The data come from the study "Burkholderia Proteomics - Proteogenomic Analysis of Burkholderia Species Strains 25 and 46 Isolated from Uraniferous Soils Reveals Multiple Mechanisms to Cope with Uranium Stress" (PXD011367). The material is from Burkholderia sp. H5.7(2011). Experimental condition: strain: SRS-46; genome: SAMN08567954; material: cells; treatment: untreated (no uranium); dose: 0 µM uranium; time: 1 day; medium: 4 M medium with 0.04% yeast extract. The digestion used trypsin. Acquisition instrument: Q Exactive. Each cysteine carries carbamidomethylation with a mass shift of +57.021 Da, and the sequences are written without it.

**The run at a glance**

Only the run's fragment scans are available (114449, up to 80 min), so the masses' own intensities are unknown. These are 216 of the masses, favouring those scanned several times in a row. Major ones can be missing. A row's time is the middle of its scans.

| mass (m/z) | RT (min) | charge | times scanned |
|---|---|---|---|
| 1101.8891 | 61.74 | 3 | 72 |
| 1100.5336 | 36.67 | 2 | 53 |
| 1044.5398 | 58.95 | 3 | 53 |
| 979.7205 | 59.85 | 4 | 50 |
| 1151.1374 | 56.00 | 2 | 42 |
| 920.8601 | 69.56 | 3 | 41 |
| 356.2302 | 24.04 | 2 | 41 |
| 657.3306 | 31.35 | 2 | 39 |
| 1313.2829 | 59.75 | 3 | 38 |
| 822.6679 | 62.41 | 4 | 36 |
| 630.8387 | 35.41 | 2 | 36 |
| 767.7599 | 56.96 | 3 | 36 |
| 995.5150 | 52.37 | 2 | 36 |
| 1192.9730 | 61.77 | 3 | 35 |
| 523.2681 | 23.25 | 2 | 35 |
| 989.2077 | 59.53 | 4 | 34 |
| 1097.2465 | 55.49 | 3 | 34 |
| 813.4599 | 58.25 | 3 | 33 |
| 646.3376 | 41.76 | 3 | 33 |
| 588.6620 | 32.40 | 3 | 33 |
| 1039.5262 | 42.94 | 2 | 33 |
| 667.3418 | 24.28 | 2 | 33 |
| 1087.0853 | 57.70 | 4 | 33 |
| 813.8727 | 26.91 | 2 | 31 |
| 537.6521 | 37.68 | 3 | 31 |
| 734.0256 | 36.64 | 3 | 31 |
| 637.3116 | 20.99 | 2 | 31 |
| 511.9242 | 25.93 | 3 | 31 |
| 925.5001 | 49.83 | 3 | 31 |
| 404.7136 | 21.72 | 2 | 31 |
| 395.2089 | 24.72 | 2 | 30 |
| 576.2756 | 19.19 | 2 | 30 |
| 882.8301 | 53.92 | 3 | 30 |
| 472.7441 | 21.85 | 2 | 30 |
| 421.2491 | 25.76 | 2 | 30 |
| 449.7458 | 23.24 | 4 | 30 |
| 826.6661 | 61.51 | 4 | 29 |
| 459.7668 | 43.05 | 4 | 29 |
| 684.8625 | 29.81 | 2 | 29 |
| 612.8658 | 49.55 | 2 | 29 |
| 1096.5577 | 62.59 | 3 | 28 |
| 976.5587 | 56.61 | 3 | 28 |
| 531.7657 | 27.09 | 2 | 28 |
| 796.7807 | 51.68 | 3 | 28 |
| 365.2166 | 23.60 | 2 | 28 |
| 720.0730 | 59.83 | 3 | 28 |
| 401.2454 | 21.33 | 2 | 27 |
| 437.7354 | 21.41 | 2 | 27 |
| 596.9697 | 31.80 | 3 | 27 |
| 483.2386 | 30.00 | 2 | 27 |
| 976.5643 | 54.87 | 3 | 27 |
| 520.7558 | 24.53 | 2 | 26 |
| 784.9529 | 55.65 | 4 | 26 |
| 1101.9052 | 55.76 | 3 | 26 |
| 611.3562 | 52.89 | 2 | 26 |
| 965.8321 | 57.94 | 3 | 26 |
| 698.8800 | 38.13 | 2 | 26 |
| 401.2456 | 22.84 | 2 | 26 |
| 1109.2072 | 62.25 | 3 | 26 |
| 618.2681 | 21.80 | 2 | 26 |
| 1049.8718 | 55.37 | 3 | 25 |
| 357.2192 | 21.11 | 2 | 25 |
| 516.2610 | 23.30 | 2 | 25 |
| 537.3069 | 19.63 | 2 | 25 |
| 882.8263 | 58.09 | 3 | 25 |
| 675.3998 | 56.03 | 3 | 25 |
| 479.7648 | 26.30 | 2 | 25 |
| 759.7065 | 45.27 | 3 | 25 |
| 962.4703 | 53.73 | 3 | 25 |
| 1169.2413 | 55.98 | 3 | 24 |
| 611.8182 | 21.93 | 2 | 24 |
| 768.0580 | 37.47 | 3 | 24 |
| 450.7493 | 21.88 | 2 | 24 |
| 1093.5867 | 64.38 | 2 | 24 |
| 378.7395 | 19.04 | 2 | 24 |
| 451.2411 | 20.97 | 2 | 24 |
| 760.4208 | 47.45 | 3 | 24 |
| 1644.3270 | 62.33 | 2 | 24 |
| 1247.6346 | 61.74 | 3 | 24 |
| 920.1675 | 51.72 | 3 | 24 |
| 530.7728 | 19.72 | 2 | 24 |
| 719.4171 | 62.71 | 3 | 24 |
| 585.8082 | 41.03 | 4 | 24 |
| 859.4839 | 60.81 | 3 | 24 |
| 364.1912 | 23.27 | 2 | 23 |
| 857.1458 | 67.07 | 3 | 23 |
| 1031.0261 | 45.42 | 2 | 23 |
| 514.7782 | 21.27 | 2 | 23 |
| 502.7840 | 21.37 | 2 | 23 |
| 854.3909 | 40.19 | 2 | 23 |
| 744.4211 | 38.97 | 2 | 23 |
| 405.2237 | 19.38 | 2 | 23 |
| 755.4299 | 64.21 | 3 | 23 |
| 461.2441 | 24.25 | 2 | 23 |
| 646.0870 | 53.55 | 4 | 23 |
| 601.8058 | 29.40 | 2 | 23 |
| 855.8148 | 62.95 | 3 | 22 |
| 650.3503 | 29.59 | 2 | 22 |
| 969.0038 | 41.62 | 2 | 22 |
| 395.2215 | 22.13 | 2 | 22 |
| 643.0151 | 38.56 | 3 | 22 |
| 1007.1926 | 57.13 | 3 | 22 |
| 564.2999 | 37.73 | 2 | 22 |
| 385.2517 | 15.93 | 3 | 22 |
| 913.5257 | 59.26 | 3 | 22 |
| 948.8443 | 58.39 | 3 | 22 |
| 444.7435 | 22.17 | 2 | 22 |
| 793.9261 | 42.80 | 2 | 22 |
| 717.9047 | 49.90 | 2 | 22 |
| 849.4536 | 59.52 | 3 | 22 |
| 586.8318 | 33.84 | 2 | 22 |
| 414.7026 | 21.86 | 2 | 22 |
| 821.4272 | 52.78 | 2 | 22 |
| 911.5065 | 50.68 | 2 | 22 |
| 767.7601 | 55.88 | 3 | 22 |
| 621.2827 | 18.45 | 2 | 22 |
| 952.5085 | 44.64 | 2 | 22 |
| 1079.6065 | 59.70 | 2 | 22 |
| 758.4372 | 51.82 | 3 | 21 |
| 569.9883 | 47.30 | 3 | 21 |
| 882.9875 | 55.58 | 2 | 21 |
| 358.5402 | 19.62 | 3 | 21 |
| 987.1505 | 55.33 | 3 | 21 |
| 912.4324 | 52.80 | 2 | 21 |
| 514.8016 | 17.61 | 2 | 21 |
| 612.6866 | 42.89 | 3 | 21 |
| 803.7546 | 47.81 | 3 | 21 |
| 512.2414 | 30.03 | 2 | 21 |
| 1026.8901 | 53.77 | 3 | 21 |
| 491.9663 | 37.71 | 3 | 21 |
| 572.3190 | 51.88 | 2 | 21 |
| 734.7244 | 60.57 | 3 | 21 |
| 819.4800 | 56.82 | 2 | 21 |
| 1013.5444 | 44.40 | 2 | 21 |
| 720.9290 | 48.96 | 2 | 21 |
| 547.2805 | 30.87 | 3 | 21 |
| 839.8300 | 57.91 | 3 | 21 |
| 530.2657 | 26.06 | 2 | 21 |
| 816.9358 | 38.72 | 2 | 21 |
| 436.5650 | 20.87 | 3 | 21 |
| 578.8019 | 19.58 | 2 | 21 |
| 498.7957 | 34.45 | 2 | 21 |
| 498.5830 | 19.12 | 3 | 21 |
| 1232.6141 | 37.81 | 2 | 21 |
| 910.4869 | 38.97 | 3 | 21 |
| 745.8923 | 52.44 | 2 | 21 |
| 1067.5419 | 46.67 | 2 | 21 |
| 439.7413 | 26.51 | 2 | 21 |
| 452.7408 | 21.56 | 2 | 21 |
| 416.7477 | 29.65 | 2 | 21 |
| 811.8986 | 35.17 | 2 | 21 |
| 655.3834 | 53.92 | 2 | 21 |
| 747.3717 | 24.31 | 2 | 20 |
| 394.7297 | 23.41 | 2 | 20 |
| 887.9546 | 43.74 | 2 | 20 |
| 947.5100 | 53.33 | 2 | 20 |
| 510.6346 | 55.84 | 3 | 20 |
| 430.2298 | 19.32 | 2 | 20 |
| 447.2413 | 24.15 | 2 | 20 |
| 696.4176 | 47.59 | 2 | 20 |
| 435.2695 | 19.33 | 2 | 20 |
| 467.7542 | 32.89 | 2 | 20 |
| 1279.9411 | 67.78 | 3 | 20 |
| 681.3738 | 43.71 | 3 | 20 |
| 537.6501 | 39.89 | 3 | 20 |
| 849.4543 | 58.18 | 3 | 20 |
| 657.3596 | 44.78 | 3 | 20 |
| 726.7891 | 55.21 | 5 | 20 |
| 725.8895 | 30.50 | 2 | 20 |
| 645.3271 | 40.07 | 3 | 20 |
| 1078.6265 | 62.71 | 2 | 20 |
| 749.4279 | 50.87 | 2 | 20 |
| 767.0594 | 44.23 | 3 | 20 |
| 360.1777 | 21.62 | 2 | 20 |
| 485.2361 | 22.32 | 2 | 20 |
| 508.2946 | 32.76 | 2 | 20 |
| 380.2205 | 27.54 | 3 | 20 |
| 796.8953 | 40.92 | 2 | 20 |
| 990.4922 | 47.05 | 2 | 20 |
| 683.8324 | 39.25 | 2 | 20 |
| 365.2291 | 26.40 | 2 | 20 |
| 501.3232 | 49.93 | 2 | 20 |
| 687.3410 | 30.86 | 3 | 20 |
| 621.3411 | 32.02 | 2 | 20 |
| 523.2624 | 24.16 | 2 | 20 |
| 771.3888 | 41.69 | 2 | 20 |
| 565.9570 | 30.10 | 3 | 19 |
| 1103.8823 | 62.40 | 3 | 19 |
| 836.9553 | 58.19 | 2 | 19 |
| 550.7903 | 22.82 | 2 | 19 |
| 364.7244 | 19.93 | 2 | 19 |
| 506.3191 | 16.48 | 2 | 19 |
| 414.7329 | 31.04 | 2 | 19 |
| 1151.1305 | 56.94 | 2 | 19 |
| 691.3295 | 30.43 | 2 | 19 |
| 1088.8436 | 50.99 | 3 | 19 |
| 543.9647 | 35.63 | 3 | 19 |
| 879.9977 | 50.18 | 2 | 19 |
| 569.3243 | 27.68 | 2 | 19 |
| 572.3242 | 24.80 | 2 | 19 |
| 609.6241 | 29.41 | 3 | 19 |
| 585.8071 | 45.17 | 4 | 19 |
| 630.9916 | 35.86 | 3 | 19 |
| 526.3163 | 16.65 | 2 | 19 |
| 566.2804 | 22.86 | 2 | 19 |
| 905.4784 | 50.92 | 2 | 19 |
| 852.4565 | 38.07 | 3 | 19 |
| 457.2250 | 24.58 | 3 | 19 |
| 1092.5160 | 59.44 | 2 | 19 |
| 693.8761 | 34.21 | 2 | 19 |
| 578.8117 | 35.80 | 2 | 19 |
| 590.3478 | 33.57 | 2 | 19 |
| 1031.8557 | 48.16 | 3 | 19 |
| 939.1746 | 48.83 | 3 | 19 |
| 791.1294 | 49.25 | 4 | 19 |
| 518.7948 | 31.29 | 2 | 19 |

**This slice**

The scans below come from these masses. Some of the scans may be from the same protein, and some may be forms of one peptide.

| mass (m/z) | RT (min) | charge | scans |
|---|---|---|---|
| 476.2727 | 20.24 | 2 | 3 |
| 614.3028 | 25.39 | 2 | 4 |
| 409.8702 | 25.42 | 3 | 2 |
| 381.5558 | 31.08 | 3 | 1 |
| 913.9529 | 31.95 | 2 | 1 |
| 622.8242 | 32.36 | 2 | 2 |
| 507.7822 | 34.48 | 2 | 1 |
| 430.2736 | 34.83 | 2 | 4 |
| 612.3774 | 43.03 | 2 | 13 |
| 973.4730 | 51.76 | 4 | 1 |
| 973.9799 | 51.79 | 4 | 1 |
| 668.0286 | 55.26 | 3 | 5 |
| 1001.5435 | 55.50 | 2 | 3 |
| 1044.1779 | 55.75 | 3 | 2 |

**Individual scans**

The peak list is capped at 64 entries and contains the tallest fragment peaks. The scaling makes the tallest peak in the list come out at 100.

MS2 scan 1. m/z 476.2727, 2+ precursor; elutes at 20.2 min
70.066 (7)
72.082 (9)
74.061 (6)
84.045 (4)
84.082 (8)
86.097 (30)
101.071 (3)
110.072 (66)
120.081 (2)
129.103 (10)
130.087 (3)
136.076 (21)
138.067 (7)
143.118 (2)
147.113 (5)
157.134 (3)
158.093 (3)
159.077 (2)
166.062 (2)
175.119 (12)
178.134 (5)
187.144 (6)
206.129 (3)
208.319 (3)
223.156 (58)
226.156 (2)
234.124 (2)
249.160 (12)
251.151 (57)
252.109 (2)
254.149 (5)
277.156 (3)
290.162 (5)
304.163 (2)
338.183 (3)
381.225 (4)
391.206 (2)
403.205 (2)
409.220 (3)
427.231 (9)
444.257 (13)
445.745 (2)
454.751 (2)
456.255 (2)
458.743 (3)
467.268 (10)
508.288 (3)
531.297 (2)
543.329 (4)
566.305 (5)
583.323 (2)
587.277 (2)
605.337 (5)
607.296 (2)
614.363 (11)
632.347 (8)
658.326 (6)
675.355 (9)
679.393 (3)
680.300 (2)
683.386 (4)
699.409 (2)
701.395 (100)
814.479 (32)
Hits:
* HLSAVPATR	99%
Assignments: y7 at 701.395 | imm(H) at 110.072 | a2 at 223.156 | b2 at 251.151 | y8 at 814.479 | imm(L/I) at 86.097 | y4 at 444.257 | y1 at 175.119 | y6 at 614.363 | parent-H2O++ at 467.268 | imm(V) at 72.082 | y4-NH3 at 427.231 | imm(P) at 70.066 | imm(T) at 74.061 | b6 at 605.337 | y7-H2O at 683.386 | a4 at 381.225 | y5 at 543.329 | b3 at 338.183 | b4 at 409.220 | b5 at 508.288 | y1-NH3 at 158.093 | int. SA at 159.077 | b4-H2O at 391.206

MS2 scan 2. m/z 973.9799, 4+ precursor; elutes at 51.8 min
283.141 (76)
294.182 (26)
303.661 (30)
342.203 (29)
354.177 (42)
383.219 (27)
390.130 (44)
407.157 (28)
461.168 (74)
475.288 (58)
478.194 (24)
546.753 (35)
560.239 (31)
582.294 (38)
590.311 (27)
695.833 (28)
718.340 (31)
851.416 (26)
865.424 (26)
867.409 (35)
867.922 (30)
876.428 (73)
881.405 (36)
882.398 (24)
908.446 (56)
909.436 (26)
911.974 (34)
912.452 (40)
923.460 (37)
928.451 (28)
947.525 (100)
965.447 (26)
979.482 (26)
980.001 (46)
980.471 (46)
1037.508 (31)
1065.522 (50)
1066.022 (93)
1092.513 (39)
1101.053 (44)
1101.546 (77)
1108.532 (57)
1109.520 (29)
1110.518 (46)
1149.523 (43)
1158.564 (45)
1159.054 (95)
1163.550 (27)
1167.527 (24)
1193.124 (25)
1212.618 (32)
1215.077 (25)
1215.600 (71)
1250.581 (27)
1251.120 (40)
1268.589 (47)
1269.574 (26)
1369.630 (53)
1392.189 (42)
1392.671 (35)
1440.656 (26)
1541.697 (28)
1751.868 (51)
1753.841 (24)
Hits:
* VIEFNDYVQPNAALDAGDLDANGFQHQPFLDSQIK isolated at M+3	75%
* VIEFNDYVQPNAALDAGDLDAN[Deamidated]GFQHQPFLDSQIK isolated at M+2	10%
* another sequence or form	15%
Assignments for the leading candidate: y8 at 947.525 | y19++ M+1 at 1066.022 | y20++ M+1 at 1101.546 | int. PNA at 283.141 | y4 at 475.288 | b9 at 1108.532 | y19++ at 1065.522 | b8 at 980.471 | y21++ at 1158.564 | y20++ at 1101.053 | y21-H2O++ at 1149.523 | int. PNAA at 354.177 | y20-NH3++ at 1092.513 | b7 at 881.405 | y10 at 1212.618 | b6 at 718.340 | b3 at 342.203 | y5 at 590.311 | y15++ at 865.424 | y17++ at 979.482 | y22++ at 1215.077

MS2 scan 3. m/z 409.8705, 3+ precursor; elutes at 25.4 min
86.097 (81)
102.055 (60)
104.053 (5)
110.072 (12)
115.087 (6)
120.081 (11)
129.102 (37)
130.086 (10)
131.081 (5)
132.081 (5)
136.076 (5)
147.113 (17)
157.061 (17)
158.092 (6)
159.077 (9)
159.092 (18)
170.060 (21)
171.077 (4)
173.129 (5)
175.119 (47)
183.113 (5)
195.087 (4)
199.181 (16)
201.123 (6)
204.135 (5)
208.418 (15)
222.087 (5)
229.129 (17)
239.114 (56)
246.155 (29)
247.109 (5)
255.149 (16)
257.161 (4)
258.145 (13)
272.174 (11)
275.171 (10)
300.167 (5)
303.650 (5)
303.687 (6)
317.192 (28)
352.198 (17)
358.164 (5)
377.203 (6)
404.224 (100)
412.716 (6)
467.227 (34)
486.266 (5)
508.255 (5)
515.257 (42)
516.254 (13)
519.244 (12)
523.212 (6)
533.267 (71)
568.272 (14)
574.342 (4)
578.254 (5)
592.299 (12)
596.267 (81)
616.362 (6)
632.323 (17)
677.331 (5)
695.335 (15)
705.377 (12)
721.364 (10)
Hits:
* THLDEVESAAR	99%
Assignments: y4 at 404.224 | b5 at 596.267 | imm(L/I) at 86.097 | y5 at 533.267 | imm(E) at 102.055 | b2 at 239.114 | y1 at 175.119 | y5-H2O at 515.257 | b4 at 467.227 | y2 at 246.155 | y3 at 317.192 | b3 at 352.198 | y2-NH3 at 229.129 | b6 at 695.335 | a5 at 568.272 | imm(H) at 110.072 | int. SA at 159.077 | y1-NH3 at 158.092 | int. SA-CO at 131.081 | b5-H2O at 578.254 | b6-H2O at 677.331 | y3-NH3 at 300.167

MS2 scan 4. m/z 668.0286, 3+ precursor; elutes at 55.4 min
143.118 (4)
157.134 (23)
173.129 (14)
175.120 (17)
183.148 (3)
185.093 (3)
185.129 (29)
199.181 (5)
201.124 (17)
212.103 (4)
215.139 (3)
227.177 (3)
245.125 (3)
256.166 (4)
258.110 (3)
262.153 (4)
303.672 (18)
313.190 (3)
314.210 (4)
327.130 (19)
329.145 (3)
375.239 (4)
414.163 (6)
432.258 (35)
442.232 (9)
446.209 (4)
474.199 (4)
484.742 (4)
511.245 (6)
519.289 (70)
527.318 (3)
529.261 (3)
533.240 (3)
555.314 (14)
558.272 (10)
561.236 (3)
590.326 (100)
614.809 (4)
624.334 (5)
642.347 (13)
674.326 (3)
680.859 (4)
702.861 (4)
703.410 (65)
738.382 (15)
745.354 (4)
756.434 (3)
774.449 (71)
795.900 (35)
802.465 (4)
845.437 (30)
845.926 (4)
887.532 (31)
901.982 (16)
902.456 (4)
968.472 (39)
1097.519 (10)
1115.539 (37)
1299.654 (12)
Hits:
* LAAGELSPNDFLALASGLSR	99%
Assignments: y6 at 590.326 | y8 at 774.449 | y5 at 519.289 | y7 at 703.410 | b10 at 968.472 | b11 at 1115.539 | y4 at 432.258 | y9 at 887.532 | y16++ at 845.437 | b2 at 185.129 | a2 at 157.134 | int. PND at 327.130 | int. LS at 201.124 | y1 at 175.120 | int. LS-CO at 173.129 | b6 at 555.314 | b7 at 642.347 | b13 at 1299.654 | b11-H2O at 1097.519 | b5 at 442.232 | int. SPND at 414.163 | b7-H2O at 624.334 | b3 at 256.166 | int. PN at 212.103 | y2 at 262.153 | y3 at 375.239 | int. PNDF at 474.199 | y13++ at 680.859 | y8-H2O at 756.434 | int. SP at 185.093 | int. AGE at 258.110 | a6 at 527.318 | int. AAGE at 329.145 | y2-NH3 at 245.125 | b4 at 313.190

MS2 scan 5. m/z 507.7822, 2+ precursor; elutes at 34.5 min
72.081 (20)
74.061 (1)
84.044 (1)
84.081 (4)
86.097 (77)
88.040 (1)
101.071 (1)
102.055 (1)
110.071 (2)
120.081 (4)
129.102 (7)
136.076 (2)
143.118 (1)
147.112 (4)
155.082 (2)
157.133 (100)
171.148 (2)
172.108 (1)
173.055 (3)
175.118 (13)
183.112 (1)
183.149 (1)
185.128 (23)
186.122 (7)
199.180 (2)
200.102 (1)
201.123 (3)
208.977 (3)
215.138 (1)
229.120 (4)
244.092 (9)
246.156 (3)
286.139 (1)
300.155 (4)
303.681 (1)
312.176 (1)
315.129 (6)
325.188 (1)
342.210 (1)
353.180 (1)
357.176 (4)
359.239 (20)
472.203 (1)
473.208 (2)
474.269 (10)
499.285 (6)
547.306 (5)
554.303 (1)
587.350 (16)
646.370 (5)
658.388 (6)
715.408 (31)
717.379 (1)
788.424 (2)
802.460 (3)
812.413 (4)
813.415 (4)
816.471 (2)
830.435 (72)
Hits:
* AIDGAIDLAR	99%
Assignments: a2 at 157.133 | imm(L/I) at 86.097 | y8 at 830.435 | y7 at 715.408 | b2 at 185.128 | y3 at 359.239 | y5 at 587.350 | y1 at 175.118 | y4 at 474.269 | int. DGA at 244.092 | y6 at 658.388 | b3 at 300.155 | y8-NH3 at 813.415 | b4 at 357.176 | int. ID at 229.120 | int. DG at 173.055 | y2 at 246.156 | int. ID-CO at 201.123 | int. IDG at 286.139 | imm(D) at 88.040 | y3-NH3 at 342.210

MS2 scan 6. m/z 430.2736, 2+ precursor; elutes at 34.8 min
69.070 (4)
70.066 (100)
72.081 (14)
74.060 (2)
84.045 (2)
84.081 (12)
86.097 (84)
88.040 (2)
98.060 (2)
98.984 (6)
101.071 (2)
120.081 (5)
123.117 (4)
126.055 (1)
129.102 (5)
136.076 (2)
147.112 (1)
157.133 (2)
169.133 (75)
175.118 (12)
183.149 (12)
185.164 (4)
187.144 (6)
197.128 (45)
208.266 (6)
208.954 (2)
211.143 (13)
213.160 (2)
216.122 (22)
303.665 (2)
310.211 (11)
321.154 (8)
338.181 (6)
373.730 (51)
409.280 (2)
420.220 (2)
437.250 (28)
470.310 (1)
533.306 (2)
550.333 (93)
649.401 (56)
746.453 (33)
Hits:
* IPVIVYR	99%
Assignments: imm(P) at 70.066 | y4 at 550.333 | imm(L/I) at 86.097 | int. PV-CO at 169.133 | y5 at 649.401 | y6++ at 373.730 | int. PV at 197.128 | y6 at 746.453 | y3 at 437.250 | imm(V) at 72.081 | b2 at 211.143 | y1 at 175.118 | a2 at 183.149 | b3 at 310.211 | y2-NH3 at 321.154 | y2 at 338.181 | int. VI-CO at 185.164 | int. VI at 213.160 | y3-NH3 at 420.220 | int. PVIV at 409.280 | imm(Y) at 136.076 | y4-NH3 at 533.306

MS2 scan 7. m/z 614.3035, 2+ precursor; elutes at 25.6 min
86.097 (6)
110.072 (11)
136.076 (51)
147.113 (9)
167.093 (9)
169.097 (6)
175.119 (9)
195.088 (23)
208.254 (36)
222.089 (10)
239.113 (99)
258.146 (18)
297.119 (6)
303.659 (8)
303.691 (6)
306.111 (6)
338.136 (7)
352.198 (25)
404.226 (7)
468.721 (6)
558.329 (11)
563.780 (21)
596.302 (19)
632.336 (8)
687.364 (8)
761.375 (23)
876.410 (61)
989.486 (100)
Same neutral mass as scan 3, at another charge and at about the same time. Shared peaks include scan 3's b2, b3, y1 and y4.
Hits:
* THLDEVESAAR	99%
Assignments: y9 at 989.486 | b2 at 239.113 | y8 at 876.410 | b3 at 352.198 | y7 at 761.375 | y10++ at 563.780 | imm(H) at 110.072 | y1 at 175.119 | y6 at 632.336 | y4 at 404.226 | imm(L/I) at 86.097

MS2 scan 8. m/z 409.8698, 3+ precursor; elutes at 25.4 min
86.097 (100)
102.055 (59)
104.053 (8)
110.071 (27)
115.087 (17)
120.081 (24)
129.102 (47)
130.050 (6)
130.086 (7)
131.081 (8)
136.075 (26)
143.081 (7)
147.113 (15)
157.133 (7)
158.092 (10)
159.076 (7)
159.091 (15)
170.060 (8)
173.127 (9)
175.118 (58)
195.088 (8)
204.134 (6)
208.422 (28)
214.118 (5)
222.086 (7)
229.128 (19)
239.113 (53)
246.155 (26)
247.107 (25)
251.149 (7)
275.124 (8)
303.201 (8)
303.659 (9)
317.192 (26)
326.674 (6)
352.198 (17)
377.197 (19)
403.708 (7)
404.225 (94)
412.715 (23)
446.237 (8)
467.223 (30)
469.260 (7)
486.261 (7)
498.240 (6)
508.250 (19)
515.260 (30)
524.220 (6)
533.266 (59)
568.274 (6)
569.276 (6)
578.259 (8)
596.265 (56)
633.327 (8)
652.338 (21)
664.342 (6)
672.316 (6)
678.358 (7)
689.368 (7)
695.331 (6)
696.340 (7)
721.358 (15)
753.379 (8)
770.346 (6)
The same precursor as scan 3 and at about the same time. Shared peaks include scan 3's b4, b5, b6, y1, y2, y3, y4 and y5.
Hits:
* THLDEVESAAR	99%
Assignments: imm(L/I) at 86.097 | y4 at 404.225 | y5 at 533.266 | imm(E) at 102.055 | y1 at 175.118 | b5 at 596.265 | b2 at 239.113 | b4 at 467.223 | y5-H2O at 515.260 | imm(H) at 110.071 | y2 at 246.155 | y3 at 317.192 | y2-NH3 at 229.128 | b3 at 352.198 | int. AA-CO at 115.087 | y1-NH3 at 158.092 | int. SA-CO at 131.081 | b5-H2O at 578.259 | int. SA at 159.076 | int. AA at 143.081 | int. HL at 251.149 | a5 at 568.274 | b6 at 695.331

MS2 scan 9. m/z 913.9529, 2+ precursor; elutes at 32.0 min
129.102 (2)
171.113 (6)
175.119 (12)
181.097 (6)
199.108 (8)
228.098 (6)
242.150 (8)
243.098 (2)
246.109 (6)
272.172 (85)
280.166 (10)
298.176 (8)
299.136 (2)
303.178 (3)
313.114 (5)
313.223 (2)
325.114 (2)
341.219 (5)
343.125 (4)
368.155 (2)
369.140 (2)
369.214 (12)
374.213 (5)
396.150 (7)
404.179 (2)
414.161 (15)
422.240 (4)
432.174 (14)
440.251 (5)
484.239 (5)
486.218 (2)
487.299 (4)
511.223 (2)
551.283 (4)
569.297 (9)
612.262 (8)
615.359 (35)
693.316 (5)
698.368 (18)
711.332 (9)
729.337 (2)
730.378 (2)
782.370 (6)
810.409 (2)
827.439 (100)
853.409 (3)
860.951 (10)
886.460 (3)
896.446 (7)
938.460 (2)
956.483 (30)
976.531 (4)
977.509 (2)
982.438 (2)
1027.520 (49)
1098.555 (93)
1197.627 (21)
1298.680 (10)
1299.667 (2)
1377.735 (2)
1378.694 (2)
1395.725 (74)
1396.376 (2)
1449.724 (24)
Hits: no reliable match

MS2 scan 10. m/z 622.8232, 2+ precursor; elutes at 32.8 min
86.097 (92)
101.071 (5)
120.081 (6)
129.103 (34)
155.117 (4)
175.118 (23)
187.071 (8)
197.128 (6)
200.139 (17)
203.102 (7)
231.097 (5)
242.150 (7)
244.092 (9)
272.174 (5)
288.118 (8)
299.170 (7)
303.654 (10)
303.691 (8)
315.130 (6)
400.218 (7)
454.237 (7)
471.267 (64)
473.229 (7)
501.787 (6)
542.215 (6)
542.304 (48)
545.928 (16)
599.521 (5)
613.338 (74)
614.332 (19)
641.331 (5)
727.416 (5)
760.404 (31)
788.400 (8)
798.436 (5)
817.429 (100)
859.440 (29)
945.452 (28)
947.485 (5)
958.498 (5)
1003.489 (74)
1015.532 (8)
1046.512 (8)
Hits:
* GALGEGFAAPAQR	99%
Assignments: y8 at 817.429 | imm(L/I) at 86.097 | y6 at 613.338 | y10 at 1003.489 | y4 at 471.267 | y5 at 542.304 | y7 at 760.404 | y1 at 175.118 | int. GEG at 244.092 | int. GE at 187.071 | b3 at 242.150 | y4-NH3 at 454.237 | b4 at 299.170 | imm(F) at 120.081 | a2 at 101.071

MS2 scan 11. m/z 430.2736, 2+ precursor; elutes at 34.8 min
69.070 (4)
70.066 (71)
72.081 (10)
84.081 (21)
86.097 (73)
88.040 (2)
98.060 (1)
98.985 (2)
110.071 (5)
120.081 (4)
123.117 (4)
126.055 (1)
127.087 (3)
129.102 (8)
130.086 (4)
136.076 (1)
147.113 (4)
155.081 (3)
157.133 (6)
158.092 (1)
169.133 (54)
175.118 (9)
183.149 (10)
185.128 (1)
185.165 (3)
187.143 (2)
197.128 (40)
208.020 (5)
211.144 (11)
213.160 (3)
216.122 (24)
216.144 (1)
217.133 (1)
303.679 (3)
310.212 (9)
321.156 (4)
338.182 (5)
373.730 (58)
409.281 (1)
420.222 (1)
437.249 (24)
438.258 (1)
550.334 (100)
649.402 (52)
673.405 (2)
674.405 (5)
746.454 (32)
The same precursor as scan 6 and at about the same time. Shared peaks include scan 6's b3, y1, y2, y3, y4, y5, y6 and y6++.
Hits:
* IPVIVYR	99%
Assignments: y4 at 550.334 | imm(L/I) at 86.097 | imm(P) at 70.066 | y6++ at 373.730 | int. PV-CO at 169.133 | y5 at 649.402 | int. PV at 197.128 | y6 at 746.454 | y3 at 437.249 | b2 at 211.144 | a2 at 183.149 | imm(V) at 72.081 | b3 at 310.212 | y1 at 175.118 | y2 at 338.182 | y2-NH3 at 321.156 | int. VI-CO at 185.165 | int. VI at 213.160 | imm(Y) at 136.076 | y1-NH3 at 158.092 | y3-NH3 at 420.222 | int. PVIV at 409.281

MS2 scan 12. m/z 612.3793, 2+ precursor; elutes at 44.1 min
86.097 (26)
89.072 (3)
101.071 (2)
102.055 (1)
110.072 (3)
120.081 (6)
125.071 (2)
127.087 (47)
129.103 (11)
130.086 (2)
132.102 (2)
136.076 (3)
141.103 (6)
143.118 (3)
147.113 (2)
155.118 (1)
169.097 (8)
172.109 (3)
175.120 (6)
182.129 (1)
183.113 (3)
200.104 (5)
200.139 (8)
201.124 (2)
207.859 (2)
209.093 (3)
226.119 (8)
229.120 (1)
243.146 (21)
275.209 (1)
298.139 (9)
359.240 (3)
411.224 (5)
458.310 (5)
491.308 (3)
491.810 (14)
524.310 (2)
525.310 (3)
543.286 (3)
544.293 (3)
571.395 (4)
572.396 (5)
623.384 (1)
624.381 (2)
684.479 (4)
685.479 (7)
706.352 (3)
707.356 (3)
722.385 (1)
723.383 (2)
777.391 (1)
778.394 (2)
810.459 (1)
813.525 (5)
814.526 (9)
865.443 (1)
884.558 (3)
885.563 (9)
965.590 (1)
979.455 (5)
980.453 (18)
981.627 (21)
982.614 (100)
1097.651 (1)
Hits: no reliable match

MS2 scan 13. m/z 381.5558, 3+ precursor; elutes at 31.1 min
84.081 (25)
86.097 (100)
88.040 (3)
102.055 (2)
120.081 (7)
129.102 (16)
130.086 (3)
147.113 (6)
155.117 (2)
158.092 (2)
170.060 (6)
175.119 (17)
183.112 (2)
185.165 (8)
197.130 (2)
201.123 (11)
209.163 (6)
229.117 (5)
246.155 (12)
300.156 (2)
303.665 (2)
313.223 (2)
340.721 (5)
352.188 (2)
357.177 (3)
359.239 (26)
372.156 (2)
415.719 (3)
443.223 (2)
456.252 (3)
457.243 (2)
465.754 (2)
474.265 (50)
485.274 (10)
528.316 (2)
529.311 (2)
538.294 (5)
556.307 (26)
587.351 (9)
Compared with scan 5, this peptide measures about 128.10 Da heavier. The peaks in common include scan 5's y1, y2, y3, y4 and y5. Shifted by that mass: that scan's b2 to 313.223 (b3 here), b4 to 485.274 (b5 here).
Hits:
* KAIDGAIDLAR	99%
Assignments: imm(L/I) at 86.097 | y4 at 474.265 | y3 at 359.239 | b6 at 556.307 | imm(K-NH3) at 84.081 | y1 at 175.119 | y2 at 246.155 | int. ID-CO at 201.123 | b5 at 485.274 | y5 at 587.351 | b6-H2O at 538.294 | int. ID at 229.117 | int. AIDG at 357.177 | y4-H2O at 456.252 | y8++ at 415.719 | imm(D) at 88.040 | a6 at 528.316 | b3 at 313.223 | y4-NH3 at 457.243 | b2-NH3 at 183.112 | y1-NH3 at 158.092 | int. AID at 300.156

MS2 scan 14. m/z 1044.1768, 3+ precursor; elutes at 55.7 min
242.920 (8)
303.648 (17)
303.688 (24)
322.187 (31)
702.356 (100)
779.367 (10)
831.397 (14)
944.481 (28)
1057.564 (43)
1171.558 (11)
Hits:
* VTAYACLPQYPYSPFSEVIIEPPADFR	60%
* another sequence or form	40%
Assignments: y6 at 702.356 | y9 at 1057.564 | y2 at 322.187 | y8 at 944.481 | y7 at 831.397 | b7 at 779.367

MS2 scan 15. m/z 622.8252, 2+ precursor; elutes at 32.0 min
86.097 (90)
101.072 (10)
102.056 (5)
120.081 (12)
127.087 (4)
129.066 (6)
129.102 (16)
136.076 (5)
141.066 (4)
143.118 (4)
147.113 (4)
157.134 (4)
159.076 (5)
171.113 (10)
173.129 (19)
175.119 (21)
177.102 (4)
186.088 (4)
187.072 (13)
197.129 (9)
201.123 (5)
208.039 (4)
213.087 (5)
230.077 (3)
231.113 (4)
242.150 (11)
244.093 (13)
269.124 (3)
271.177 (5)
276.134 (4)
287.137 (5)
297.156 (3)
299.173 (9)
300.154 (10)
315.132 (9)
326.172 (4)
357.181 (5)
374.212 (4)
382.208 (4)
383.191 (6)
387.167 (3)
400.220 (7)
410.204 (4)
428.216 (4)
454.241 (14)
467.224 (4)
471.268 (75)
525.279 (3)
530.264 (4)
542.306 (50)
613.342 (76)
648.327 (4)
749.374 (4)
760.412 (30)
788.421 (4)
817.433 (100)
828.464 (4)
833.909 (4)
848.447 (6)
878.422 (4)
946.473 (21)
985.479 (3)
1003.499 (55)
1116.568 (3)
The same precursor as scan 10. Shared peaks include scan 10's b4, y1, y4, y5, y6, y7, y8 and y10.
Hits:
* GALGEGFAAPAQR	99%
Assignments: y8 at 817.433 | imm(L/I) at 86.097 | y6 at 613.342 | y4 at 471.268 | y10 at 1003.499 | y5 at 542.306 | y7 at 760.412 | y1 at 175.119 | y9 at 946.473 | y4-NH3 at 454.241 | int. GEG at 244.093 | int. GE at 187.072 | imm(F) at 120.081 | b3 at 242.150 | a2 at 101.072 | int. LGE at 300.154 | int. LG at 171.113 | b4 at 299.173 | a5 at 400.220 | b2 at 129.066 | a4 at 271.177 | imm(E) at 102.056 | int. GE-CO at 159.076 | b5-H2O at 410.204 | b6-H2O at 467.224 | b5 at 428.216 | int. LG-CO at 143.118 | int. GFA at 276.134 | y3 at 374.212 | y10-H2O at 985.479 | y5-NH3 at 525.279 | int. PAQ at 297.156

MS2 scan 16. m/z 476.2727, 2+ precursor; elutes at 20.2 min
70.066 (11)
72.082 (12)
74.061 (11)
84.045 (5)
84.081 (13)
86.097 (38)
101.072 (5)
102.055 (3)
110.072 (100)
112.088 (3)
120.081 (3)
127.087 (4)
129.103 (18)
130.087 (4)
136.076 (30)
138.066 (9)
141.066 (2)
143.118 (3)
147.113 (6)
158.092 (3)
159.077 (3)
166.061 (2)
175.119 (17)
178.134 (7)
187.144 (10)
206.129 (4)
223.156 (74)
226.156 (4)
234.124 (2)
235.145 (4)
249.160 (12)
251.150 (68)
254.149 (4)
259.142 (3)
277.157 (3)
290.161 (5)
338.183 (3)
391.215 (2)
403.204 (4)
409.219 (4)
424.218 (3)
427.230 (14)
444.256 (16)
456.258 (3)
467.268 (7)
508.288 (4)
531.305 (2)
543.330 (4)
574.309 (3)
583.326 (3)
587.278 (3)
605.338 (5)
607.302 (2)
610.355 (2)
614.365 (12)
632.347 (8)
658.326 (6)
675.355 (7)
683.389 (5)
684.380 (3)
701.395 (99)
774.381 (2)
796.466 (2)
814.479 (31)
The same precursor as scan 1 and at about the same time. The peaks in common include scan 1's b5, b6, y1, y4, y5, y6, y7 and y8.
Hits:
* HLSAVPATR	99%
Assignments: imm(H) at 110.072 | y7 at 701.395 | a2 at 223.156 | b2 at 251.150 | imm(L/I) at 86.097 | y8 at 814.479 | y1 at 175.119 | y4 at 444.256 | y4-NH3 at 427.230 | imm(V) at 72.082 | y6 at 614.365 | imm(T) at 74.061 | imm(P) at 70.066 | parent-H2O++ at 467.268 | y7-H2O at 683.389 | b6 at 605.338 | b5 at 508.288 | b4 at 409.219 | y5 at 543.330 | int. SA at 159.077 | y1-NH3 at 158.092 | y2-NH3 at 259.142 | b3 at 338.183 | imm(R-NH3) at 112.088 | y8-H2O at 796.466 | int. SA-H2O at 141.066

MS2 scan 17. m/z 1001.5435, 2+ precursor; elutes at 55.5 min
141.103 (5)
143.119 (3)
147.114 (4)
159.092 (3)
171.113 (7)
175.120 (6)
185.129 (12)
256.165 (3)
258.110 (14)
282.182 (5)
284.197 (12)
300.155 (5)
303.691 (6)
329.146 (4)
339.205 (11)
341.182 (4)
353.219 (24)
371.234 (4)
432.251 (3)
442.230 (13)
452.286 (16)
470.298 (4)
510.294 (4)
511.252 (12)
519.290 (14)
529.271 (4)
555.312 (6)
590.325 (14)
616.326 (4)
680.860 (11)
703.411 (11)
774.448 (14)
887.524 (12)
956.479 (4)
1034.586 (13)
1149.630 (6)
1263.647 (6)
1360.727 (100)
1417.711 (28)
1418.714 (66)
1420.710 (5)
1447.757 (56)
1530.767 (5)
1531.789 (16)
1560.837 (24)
The same neutral mass as scan 4, at another charge and at about the same time. Recurring here: scan 4's y1, y4, y5, y6, y7, y8, y9 and y13++.
Hits:
* LAAGELSPNDFLALASGLSR	99%
Assignments: y13 at 1360.727 | y14 at 1447.757 | y15 at 1560.837 | int. AGE at 258.110 | y8 at 774.448 | y6 at 590.325 | y5 at 519.290 | y10 at 1034.586 | b5 at 442.230 | y9 at 887.524 | b2 at 185.129 | y13++ at 680.860 | y7 at 703.411 | int. GL at 171.113 | y1 at 175.120 | y12 at 1263.647 | y11 at 1149.630 | b6 at 555.312 | int. GEL at 300.155 | int. AAGE at 329.146 | b3 at 256.165 | y4 at 432.251 | int. GL-CO at 143.119

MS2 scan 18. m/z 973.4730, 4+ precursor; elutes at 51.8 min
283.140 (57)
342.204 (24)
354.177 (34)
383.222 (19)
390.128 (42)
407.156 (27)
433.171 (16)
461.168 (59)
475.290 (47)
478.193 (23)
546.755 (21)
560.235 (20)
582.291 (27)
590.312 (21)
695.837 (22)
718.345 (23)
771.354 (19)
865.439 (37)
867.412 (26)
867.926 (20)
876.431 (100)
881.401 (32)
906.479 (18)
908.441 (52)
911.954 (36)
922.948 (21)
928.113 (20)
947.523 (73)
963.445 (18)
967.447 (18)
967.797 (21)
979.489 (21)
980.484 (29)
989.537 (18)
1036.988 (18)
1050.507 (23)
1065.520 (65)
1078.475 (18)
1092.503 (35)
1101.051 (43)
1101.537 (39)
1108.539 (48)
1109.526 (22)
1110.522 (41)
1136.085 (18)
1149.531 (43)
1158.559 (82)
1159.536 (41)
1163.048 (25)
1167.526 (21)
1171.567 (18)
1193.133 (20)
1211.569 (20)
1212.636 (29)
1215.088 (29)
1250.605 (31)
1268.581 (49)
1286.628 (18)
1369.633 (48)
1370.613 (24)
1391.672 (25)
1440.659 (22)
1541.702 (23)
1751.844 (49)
Hits:
* VIEFNDYVQPNAALDAGDLDANGFQHQPFLDSQIK isolated at M+1	85%
* VIEFNDYVQPN[Deamidated]AALDAGDLDANGFQHQPFLDSQIK	10%
Assignments for the leading candidate: y21++ at 1158.559 | y8 at 947.523 | y19++ at 1065.520 | int. PNA at 283.140 | b32++ at 1751.844 | b9 at 1108.539 | y4 at 475.290 | y21-H2O++ at 1149.531 | y20++ at 1101.051 | y15++ at 865.439 | y20-NH3++ at 1092.503 | int. PNAA at 354.177 | b7 at 881.401 | y23++ at 1250.605 | y10 at 1212.636 | b8 at 980.484 | y22++ at 1215.088 | int. PNAALD at 582.291 | y26++ at 1391.672 | b3 at 342.204 | b6 at 718.345 | y5 at 590.312 | y17++ at 979.489 | y16++ at 922.948 | y26+++ at 928.113 | b8-NH3 at 963.445 | y18++ at 1036.988

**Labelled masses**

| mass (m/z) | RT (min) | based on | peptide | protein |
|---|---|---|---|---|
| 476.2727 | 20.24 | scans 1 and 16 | HLSAVPATR | a variant or close relative of Type II secretion system protein GspL (A0A119V1P8) |
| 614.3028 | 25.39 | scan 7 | THLDEVESAAR | Universal stress protein UspA (A0A1R1JEY4) |
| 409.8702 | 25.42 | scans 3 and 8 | THLDEVESAAR | Universal stress protein UspA (A0A1R1JEY4) |
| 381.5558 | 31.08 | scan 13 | KAIDGAIDLAR | Universal stress protein UspA (A0A1R1JEY4) |
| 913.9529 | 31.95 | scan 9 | unassigned | - |
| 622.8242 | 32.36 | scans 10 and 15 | GALGEGFAAPAQR | Type II secretion system protein GspL (A0A119V1P8) |
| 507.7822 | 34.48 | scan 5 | AIDGAIDLAR | Universal stress protein UspA (A0A1R1JEY4) |
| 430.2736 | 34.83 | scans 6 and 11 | IPVIVYR | Universal stress protein UspA (A0A1R1JEY4) |
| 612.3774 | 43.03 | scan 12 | unassigned | - |
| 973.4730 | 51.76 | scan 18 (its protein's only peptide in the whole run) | VIEFNDYVQPNAALDAGDLDANGFQHQPFLDSQIK isolated at M+1 | Lipoprotein (A0A1B4Q3E2) (rests on one peptide) |
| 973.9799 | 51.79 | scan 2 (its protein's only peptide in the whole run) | VIEFNDYVQPNAALDAGDLDANGFQHQPFLDSQIK isolated at M+3 (uncertain) | Lipoprotein (A0A1B4Q3E2) (rests on one peptide) |
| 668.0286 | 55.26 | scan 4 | LAAGELSPNDFLALASGLSR | Type II secretion system protein GspL (A0A119V1P8) |
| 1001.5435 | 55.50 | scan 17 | LAAGELSPNDFLALASGLSR | Type II secretion system protein GspL (A0A119V1P8) |
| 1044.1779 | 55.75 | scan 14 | VTAYACLPQYPYSPFSEVIIEPPADFR (uncertain) | Universal stress protein UspA (A0A1R1JEY4), if the peptide is right |

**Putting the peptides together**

- Scans 1, 4, 10, 15, 16 and 17: 3 peptides of Type II secretion system protein GspL (WJ35_11090, A0A119V1P8, Burkholderia ubonensis) or of its close relatives.
- Scans 3, 5, 6, 7, 8, 11 and 13: 4 peptides of Universal stress protein UspA (BW685_09010, A0A1R1JEY4, Burkholderia ubonensis). These scans cover residues 17-27, 68-78 and 138-144 of its 144 residues. Scan 14 may belong here too.